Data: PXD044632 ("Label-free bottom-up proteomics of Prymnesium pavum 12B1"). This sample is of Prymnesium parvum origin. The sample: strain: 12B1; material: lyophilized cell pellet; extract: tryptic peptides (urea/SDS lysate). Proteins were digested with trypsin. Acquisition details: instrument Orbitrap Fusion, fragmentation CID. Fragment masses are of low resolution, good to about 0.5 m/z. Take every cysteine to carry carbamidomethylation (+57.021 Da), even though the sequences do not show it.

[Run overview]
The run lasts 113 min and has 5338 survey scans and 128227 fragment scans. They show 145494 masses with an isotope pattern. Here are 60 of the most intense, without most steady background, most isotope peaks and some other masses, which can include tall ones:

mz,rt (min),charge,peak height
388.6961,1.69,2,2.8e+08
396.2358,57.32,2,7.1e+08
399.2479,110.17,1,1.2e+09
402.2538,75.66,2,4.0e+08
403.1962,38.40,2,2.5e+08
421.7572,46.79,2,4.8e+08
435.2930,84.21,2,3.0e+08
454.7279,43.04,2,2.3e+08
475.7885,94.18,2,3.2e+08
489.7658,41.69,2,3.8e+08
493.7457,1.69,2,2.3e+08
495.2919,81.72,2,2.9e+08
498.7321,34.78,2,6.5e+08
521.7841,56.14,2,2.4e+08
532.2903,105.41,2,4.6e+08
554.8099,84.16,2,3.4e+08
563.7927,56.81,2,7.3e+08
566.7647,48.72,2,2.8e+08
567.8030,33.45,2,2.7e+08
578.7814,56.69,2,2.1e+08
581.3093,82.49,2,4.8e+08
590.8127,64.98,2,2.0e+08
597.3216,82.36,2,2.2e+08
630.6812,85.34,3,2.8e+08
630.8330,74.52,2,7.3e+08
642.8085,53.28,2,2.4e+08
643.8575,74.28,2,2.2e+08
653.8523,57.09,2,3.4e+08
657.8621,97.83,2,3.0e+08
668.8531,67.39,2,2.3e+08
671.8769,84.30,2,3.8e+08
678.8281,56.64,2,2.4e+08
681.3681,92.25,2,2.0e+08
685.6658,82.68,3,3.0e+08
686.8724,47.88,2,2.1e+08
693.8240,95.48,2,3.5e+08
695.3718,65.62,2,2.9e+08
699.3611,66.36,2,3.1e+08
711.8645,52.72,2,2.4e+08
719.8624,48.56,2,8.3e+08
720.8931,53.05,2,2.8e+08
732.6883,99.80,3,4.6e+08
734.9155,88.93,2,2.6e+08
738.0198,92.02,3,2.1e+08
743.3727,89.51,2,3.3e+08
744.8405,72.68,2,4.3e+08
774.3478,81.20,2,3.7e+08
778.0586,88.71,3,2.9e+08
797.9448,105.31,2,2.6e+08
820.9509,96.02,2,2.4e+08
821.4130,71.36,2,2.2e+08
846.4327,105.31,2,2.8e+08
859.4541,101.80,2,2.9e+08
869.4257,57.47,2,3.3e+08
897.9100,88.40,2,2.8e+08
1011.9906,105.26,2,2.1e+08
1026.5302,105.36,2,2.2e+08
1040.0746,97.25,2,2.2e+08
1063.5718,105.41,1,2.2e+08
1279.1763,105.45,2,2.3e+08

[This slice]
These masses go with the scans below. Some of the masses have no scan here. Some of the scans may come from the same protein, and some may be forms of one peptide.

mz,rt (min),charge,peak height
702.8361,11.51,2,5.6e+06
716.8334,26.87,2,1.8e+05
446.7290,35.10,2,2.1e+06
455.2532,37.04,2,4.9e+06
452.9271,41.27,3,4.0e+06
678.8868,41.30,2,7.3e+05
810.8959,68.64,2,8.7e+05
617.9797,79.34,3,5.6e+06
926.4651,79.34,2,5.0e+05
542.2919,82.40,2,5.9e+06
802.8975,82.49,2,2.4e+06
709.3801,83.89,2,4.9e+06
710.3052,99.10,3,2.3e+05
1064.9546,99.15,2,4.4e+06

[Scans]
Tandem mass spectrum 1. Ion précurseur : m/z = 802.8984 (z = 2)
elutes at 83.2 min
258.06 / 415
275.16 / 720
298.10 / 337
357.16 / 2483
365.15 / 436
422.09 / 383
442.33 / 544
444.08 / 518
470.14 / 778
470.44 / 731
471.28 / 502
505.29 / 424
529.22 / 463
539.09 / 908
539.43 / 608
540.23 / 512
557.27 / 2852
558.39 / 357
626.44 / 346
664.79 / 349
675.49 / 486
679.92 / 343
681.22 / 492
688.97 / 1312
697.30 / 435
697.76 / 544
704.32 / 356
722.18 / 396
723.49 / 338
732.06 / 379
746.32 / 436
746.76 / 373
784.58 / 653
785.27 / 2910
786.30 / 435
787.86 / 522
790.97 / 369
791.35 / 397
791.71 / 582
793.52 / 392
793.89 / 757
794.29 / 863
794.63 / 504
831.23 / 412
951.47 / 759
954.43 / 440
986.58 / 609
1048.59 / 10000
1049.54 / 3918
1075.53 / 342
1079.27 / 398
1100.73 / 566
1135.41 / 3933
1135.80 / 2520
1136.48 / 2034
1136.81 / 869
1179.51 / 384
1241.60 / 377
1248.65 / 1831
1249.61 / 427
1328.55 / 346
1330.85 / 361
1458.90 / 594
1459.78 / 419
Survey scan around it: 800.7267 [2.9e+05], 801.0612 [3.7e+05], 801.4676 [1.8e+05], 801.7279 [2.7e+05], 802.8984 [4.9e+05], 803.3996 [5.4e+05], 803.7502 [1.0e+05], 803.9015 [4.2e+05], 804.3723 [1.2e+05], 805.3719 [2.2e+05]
Fragment matches: y2 (275.16), y4 (505.29), y8 (951.47), y9 (1048.59), y10 (1135.41), y11 (1248.65), y12^2 (688.97), b3 (357.16), b4 (470.14), b5 (557.27), b10 (1100.73), b13 (1458.90), y2-17 (258.06), b5-18 (539.09), a4 (442.33), a5 (529.22), a6 (626.44), prec-18^2 (793.89), b5 iso1 (558.39), y9 iso1 (1049.54), y11 iso1 (1249.61), b13 iso1 (1459.78)
Candidate peptides:
1. VEQISPFPSDMVQK | confident

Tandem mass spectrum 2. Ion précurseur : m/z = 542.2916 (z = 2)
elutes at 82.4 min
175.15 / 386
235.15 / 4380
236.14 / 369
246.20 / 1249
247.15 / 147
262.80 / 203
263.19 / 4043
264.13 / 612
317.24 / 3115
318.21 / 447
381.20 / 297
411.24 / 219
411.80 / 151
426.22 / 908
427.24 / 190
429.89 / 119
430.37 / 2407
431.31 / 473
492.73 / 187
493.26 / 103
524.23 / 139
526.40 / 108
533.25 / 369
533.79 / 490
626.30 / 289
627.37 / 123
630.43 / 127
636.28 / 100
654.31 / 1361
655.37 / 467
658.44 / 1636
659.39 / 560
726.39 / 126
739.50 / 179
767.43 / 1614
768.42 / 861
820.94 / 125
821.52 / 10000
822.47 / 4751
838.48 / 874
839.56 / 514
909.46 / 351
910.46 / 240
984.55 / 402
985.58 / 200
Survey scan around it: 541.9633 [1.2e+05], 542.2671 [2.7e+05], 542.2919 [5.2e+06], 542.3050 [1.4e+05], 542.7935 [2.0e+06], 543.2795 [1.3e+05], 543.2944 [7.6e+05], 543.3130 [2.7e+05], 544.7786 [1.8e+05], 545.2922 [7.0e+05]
Fragment matches: y1 (175.15), y2 (246.20), y3 (317.24), y4 (430.37), y6 (658.44), y7 (821.52), y7^2 (411.24), y8 (984.55), b2 (263.19), b3 (426.22), b5 (654.31), b6 (767.43), b7 (838.48), b8 (909.46), a2 (235.15), a5 (626.30), prec-18^2 (533.25), b3 iso1 (427.24), y4 iso1 (431.31), b5 iso1 (655.37), y6 iso1 (659.39), b6 iso1 (768.42), y7 iso1 (822.47), b7 iso1 (839.56), b8 iso1 (910.46), y8 iso1 (985.58)
Candidate peptides:
1. VYYDLLAAR | confident

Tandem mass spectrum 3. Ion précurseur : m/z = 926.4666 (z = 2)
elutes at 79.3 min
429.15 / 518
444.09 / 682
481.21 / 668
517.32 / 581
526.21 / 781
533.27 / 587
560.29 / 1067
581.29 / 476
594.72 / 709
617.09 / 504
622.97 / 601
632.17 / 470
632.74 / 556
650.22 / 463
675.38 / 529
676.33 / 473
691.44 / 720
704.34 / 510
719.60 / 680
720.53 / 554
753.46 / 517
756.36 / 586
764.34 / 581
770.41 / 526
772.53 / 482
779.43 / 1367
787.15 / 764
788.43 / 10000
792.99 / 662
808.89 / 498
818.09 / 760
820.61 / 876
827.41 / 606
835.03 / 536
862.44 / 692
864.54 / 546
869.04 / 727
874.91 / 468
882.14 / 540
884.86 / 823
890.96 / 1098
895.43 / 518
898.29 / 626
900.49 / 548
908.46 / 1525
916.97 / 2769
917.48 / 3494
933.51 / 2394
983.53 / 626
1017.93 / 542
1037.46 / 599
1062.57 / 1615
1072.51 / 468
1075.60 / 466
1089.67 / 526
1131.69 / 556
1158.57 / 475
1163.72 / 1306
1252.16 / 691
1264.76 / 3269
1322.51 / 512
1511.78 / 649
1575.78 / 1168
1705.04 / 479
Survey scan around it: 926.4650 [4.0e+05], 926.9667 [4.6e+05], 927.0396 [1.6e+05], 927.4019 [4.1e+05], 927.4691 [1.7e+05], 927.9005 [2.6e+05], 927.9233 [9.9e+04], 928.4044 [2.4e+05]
Fragment matches: y4 (517.32), y6 (719.60), y7 (820.61), y8 (933.51), y9 (1062.57), y10 (1163.72), y11 (1264.76), y14 (1575.78), y14^2 (788.43), y14-18^2 (779.43), b7-18 (772.53), a5 (560.29), prec-18^2 (917.48)
Candidate peptides:
1. YLPDVTTELTSDDKVR | confident

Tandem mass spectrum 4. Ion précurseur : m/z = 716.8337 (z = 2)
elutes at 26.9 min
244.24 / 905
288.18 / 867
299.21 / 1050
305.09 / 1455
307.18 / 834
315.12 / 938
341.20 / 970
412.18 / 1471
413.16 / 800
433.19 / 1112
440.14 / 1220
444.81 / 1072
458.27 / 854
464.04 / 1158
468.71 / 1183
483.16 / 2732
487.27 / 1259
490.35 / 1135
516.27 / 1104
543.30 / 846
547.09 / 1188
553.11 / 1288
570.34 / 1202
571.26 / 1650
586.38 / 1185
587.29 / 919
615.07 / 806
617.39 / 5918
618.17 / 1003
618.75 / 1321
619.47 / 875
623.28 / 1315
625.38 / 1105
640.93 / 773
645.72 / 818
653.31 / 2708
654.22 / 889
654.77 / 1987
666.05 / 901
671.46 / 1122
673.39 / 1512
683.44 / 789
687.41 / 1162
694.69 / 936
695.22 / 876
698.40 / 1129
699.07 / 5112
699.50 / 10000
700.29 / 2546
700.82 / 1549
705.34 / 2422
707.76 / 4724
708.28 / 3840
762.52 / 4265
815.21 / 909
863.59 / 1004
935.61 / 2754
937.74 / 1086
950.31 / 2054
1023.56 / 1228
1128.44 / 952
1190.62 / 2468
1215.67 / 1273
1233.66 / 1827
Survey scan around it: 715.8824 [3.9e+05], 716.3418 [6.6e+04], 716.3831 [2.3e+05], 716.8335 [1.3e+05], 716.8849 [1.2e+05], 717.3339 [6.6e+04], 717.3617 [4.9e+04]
Fragment matches: y3 (305.09), y4 (433.19), y7 (705.34), y8 (762.52), y9 (863.59), y10 (950.31), b4 (341.20), b5 (412.18), b6 (483.16), b7 (570.34), b8 (671.46), b10 (815.21), b13 (1128.44), b14 (1215.67), y3-17 (288.18), y7-18 (687.41), b8-18 (653.31), y5 or y12^2 (547.09), prec-18^2 (707.76), b8-18 iso1 (654.22)
Candidate peptides:
1. (+27.99)-GPSAAASTGSANQSAK | probable

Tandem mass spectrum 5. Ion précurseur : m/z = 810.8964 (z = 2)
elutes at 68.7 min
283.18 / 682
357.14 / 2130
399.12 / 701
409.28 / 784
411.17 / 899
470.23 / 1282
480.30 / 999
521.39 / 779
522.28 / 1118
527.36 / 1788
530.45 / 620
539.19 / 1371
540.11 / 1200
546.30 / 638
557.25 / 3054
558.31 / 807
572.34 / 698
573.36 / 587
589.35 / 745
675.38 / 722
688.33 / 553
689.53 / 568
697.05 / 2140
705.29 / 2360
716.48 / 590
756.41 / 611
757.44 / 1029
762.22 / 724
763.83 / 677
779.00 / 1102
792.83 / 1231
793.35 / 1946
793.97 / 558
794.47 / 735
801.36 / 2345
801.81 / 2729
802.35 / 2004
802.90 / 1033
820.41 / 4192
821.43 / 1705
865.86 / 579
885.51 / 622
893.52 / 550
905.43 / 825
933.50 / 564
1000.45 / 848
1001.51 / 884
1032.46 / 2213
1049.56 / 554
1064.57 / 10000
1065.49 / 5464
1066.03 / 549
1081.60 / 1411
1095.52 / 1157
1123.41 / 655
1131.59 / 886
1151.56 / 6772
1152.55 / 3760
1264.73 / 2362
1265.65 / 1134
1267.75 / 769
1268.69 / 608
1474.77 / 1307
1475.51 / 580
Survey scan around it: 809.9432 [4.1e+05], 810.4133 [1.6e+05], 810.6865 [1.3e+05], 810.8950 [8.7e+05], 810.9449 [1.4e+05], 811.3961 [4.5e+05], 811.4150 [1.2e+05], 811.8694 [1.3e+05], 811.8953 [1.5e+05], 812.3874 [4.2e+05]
Relative to scan 1, this peptide measures about 16.00 Da heavier. The peaks in common include that scan's b3, b4 and b5. Moved by the same mass: scan 1's b13 to 1474.77, y4 to 521.39, y9 to 1064.57, y10 to 1151.56, y11 to 1264.73.
Fragment matches: y4 (521.39), y7 (820.41), y7^2 (411.17), y9 (1064.57), y10 (1151.56), y11 (1264.73), y12^2 (697.05), b3 (357.14), b4 (470.23), b5 (557.25), b7 (801.36), b13 (1474.77), y6-18 (705.29), b5-18 (539.19), prec-18^2 (801.81), b5 iso1 (558.31), y7 iso1 (821.43), y9 iso1 (1065.49), y10 iso1 (1152.55), y11 iso1 (1265.65)
Candidate peptides:
1. VEQISPFPSDM(+15.99)VQK | confident

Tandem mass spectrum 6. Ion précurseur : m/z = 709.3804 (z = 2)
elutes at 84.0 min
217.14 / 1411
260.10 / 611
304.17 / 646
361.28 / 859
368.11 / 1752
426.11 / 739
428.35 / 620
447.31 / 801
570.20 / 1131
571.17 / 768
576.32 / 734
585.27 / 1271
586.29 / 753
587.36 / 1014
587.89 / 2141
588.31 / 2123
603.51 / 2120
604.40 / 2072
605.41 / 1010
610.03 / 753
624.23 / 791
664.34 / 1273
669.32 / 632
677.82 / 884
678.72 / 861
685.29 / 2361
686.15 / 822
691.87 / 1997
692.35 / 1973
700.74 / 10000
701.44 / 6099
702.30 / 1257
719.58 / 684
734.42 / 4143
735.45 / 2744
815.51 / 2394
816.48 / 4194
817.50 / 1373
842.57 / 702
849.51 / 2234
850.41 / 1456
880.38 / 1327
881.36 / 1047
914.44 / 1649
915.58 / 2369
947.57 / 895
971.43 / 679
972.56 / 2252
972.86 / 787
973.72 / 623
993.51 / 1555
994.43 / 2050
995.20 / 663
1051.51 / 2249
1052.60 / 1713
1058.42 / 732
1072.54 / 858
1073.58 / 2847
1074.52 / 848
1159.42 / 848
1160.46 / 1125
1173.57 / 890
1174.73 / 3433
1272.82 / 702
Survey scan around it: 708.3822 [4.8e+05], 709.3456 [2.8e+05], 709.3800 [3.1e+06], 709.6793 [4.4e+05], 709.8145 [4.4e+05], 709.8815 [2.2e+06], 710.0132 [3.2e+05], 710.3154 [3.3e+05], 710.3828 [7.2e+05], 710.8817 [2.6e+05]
Fragment matches: y3 (361.28), y8 (914.44), y10 (1072.54), y11 (1173.57), y11^2 (587.36), b4 (447.31), a2 (217.14), y5 or b6 (603.51), y7 or b8 (815.51), prec-18^2 (700.74)
Candidate peptides:
1. MLTTGVDPEILTK | confident

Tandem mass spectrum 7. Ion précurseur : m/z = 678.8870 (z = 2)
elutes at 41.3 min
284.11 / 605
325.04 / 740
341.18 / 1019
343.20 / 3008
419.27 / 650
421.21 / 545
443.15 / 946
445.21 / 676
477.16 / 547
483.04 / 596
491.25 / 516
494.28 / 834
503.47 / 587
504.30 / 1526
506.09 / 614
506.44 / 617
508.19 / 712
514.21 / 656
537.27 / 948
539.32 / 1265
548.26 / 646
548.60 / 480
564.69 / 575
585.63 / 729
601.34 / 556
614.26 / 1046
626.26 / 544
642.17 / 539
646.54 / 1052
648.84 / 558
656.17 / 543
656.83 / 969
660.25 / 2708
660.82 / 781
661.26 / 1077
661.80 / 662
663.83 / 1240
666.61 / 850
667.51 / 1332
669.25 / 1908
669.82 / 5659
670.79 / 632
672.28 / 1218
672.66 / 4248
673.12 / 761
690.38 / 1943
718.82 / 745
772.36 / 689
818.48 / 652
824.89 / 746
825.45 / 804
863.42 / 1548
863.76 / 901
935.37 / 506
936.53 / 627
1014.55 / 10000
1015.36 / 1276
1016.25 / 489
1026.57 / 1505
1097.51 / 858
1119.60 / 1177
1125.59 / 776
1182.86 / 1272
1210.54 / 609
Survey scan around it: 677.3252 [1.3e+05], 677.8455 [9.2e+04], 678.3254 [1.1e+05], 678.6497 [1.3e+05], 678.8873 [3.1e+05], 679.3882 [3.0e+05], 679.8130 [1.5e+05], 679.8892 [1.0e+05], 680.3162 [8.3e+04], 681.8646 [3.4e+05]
Fragment matches: y4 (494.28), y6 (690.38), y7 (818.48), y9 (1014.55), b3 (343.20), b5 (539.32), b6 (667.51), b8 (863.42), b9 (1026.57), b10 (1125.59), y4-17 (477.16), prec-18^2 (669.82), y9 iso1 (1015.36)
Candidate peptides:
1. SVRPVQPVYVGR | confident

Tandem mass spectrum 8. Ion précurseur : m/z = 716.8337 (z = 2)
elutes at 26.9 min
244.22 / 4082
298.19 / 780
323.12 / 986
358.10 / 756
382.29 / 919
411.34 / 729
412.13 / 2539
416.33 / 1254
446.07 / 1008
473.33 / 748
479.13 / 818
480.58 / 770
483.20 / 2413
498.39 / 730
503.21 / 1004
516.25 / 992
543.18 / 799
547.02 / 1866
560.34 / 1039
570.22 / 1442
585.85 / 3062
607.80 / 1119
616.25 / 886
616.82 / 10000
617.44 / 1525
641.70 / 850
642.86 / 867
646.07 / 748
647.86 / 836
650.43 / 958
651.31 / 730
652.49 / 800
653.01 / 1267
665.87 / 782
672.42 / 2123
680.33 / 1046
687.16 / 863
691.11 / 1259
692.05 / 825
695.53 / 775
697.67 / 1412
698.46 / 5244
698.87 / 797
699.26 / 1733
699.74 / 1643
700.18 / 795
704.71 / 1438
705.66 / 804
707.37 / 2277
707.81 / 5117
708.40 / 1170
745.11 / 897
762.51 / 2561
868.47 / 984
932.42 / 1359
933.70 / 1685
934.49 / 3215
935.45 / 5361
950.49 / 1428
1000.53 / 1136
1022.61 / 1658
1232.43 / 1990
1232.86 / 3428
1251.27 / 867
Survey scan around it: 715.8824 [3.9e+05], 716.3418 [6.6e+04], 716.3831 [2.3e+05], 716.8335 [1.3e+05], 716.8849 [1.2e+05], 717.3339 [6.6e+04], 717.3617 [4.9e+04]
Fragment matches: y10 (950.49), b5 (412.13), b6 (483.20), b7 (570.22), b12 (1000.53), y10-18 (932.42), y14-18^2 (616.82), b4-18 (323.12), prec-18^2 (707.81)
Candidate peptides:
1. (+27.99)-GPSAAASTGSANQSAK | possible

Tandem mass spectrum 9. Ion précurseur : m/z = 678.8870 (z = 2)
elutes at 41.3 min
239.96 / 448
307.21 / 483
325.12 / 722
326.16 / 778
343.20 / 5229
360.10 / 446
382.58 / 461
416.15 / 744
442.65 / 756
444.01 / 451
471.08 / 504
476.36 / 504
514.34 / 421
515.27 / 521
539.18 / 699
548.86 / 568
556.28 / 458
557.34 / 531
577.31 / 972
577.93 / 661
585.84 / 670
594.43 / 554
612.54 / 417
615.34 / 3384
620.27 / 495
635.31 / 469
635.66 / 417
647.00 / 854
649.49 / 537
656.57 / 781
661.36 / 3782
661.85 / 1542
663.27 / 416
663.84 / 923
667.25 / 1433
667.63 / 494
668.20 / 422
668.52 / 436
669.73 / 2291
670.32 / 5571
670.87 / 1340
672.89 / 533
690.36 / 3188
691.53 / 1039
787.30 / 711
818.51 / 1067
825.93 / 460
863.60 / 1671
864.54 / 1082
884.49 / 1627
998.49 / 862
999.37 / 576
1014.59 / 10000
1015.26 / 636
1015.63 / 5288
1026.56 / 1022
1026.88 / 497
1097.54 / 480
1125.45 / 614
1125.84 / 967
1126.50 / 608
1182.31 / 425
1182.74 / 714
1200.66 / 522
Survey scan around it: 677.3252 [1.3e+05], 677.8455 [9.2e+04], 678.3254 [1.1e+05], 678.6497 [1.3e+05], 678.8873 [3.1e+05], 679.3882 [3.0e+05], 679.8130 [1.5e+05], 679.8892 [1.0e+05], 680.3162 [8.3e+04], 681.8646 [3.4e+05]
The same precursor as scan 7 and at about the same time. The peaks in common include scan 7's b3, b6, b8, b9, b10, y6, y7 and y9.
Fragment matches: y6 (690.36), y7 (818.51), y9 (1014.59), y10^2 (585.84), b3 (343.20), b6 (667.25), b8 (863.60), b9 (1026.56), b10 (1125.84), b11 (1182.74), y4-18 (476.36), b3-18 (325.12), b3-17 (326.16), b6-18 (649.49), a9 (998.49), prec-18^2 (670.32), y6 iso1 (691.53), b8 iso1 (864.54)
Candidate peptides:
1. SVRPVQPVYVGR | confident

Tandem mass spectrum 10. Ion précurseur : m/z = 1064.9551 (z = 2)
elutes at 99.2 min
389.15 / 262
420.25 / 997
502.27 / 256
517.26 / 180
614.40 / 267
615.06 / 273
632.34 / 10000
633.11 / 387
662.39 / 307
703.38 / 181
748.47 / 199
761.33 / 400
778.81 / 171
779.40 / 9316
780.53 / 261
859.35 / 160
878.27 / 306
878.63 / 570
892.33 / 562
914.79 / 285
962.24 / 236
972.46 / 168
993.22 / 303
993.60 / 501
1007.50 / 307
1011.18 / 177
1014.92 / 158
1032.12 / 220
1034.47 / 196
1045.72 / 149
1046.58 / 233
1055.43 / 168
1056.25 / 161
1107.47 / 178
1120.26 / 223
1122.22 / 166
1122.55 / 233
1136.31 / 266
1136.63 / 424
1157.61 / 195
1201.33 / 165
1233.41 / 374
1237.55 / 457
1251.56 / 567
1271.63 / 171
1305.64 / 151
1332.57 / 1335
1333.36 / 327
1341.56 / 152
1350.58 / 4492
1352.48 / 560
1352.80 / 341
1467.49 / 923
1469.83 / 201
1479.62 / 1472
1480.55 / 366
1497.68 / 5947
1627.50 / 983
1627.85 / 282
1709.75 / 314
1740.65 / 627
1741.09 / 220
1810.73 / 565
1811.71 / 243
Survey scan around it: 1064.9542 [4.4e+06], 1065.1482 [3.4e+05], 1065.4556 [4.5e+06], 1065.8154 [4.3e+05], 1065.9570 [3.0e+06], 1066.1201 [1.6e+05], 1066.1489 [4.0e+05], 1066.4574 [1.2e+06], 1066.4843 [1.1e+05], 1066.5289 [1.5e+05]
Fragment matches: y4 (420.25), y6 (632.34), y7 (779.40), y8 (878.63), y9 (993.60), y10 (1122.55), y11 (1237.55), y12 (1352.48), y13 (1467.49), y14 (1627.50), y15 (1740.65), b3 (389.15), b4 (502.27), b5 (662.39), b7 (892.33), b8 (1007.50), b9 (1136.63), b10 (1251.56), b11 (1350.58), b12 (1497.68), b14 (1709.75), b15 (1810.73), y6-18 (614.40), y7-18 (761.33), b10-18 (1233.41), b11-18 (1332.57), b12-18 (1479.62), y7 iso1 (780.53), b15 iso1 (1811.71)
Candidate peptides:
1. FLQLCDDDEDVFPDTSGR | confident

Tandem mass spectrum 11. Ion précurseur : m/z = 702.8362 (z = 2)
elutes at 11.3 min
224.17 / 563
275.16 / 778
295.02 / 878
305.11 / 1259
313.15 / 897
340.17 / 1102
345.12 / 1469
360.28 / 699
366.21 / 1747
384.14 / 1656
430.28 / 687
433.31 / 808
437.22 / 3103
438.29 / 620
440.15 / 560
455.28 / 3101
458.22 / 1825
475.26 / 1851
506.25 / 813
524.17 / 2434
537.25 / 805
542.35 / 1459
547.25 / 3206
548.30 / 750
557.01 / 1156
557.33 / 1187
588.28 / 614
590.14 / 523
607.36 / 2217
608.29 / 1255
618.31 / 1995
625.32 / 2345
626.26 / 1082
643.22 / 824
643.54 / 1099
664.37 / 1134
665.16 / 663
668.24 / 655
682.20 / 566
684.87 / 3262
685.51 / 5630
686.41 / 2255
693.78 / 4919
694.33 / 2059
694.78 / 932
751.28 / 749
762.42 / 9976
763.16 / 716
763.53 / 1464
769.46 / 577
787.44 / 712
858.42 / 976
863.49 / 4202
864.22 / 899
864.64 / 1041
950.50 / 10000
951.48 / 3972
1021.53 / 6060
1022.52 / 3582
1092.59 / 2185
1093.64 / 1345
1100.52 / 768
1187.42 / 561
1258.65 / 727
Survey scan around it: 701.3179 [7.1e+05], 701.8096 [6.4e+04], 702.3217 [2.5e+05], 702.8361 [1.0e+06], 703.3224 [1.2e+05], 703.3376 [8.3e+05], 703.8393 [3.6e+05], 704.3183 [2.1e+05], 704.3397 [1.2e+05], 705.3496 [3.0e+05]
Compared with scan 4, this peptide measures about 28.00 Da lighter. The peaks in common include that scan's y3, y4, y8, y9 and y10. Moved by the same mass: scan 4's b4 to 313.15, b5 to 384.14, b6 to 455.28, b7 to 542.35, b8 to 643.22.
Fragment matches: y3 (305.11), y4 (433.31), y5 (547.25), y6 (618.31), y8 (762.42), y9 (863.49), y10 (950.50), y11 (1021.53), y12 (1092.59), b4 (313.15), b5 (384.14), b6 (455.28), b7 (542.35), b8 (643.22), b10 (787.44), b11 (858.42), b13 (1100.52), b14 (1187.42), b15 (1258.65), b3-18 (224.17), b5-18 (366.21), b6-18 (437.22), b8-18 (625.32), b10-18 (769.46), prec-18^2 (693.78), y5 iso1 (548.30), b8-18 iso1 (626.26), y10 iso1 (951.48), y11 iso1 (1022.52), y12 iso1 (1093.64)
Candidate peptides:
1. GPSAAASTGSANQSAK | confident

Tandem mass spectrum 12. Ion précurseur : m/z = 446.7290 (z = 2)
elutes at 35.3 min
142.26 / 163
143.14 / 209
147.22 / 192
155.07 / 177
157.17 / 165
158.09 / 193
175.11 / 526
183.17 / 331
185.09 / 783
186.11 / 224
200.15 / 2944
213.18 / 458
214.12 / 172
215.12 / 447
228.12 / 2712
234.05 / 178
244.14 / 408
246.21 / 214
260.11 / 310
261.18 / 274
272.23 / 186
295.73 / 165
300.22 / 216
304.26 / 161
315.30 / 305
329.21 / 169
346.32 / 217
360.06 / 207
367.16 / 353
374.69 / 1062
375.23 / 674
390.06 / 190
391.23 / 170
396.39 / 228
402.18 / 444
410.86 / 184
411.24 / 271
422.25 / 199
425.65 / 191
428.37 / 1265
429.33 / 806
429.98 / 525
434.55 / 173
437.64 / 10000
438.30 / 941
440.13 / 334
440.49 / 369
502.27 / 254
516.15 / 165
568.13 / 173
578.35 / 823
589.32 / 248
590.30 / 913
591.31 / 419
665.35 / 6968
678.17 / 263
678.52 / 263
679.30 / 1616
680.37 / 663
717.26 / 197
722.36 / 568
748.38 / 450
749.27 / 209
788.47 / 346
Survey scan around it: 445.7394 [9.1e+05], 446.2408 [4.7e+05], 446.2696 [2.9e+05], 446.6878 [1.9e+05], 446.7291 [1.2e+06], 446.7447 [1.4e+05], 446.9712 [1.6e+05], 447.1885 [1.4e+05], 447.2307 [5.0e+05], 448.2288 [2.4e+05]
Fragment matches: y5 (578.35), y6 (665.35), b2 (228.12), b3 (315.30), b4 (402.18), y2-17 (244.14), a2 (200.15), prec-18^2 (437.64)
Candidate peptides:
1. NLSSMVNK | confident

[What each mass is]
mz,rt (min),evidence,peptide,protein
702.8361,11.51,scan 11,GPSAAASTGSANQSAK,"2-oxoglutarate dehydrogenase, mitochondrial (A0AB34J521)"
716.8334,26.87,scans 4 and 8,(+27.99)-GPSAAASTGSANQSAK,"2-oxoglutarate dehydrogenase, mitochondrial (A0AB34J521)"
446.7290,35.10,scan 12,NLSSMVNK,"2-oxoglutarate dehydrogenase, mitochondrial (A0AB34J521)"
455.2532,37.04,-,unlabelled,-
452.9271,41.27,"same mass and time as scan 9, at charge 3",SVRPVQPVYVGR,"2-oxoglutarate dehydrogenase, mitochondrial (A0AB34J521)"
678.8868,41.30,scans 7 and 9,SVRPVQPVYVGR,"2-oxoglutarate dehydrogenase, mitochondrial (A0AB34J521)"
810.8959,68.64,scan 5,VEQISPFPSDM(+15.99)VQK,"2-oxoglutarate dehydrogenase, mitochondrial (A0AB34J521)"
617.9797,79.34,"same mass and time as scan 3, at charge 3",YLPDVTTELTSDDKVR,"2-oxoglutarate dehydrogenase, mitochondrial (A0AB34J521)"
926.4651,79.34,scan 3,YLPDVTTELTSDDKVR,"2-oxoglutarate dehydrogenase, mitochondrial (A0AB34J521)"
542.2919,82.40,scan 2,VYYDLLAAR,"2-oxoglutarate dehydrogenase, mitochondrial (A0AB34J521)"
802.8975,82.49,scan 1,VEQISPFPSDMVQK,"2-oxoglutarate dehydrogenase, mitochondrial (A0AB34J521)"
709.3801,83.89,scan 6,MLTTGVDPEILTK,"2-oxoglutarate dehydrogenase, mitochondrial (A0AB34J521)"
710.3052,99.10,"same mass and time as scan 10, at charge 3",FLQLCDDDEDVFPDTSGR,"2-oxoglutarate dehydrogenase, mitochondrial (A0AB34J521)"
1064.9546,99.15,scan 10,FLQLCDDDEDVFPDTSGR,"2-oxoglutarate dehydrogenase, mitochondrial (A0AB34J521)"

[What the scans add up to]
- Scans 1, 2, 3, 4, 5, 6, 7, 9, 10, 11 and 12: 8 peptides of 2-oxoglutarate dehydrogenase, mitochondrial (AB1Y20_005154, A0AB34J521). These scans cover residues 664-671, 707-719, 901-918, 984-999, 1008-1016, 1029-1042 and 1078-1105 of its 1116 residues. Scan 8 may belong here too.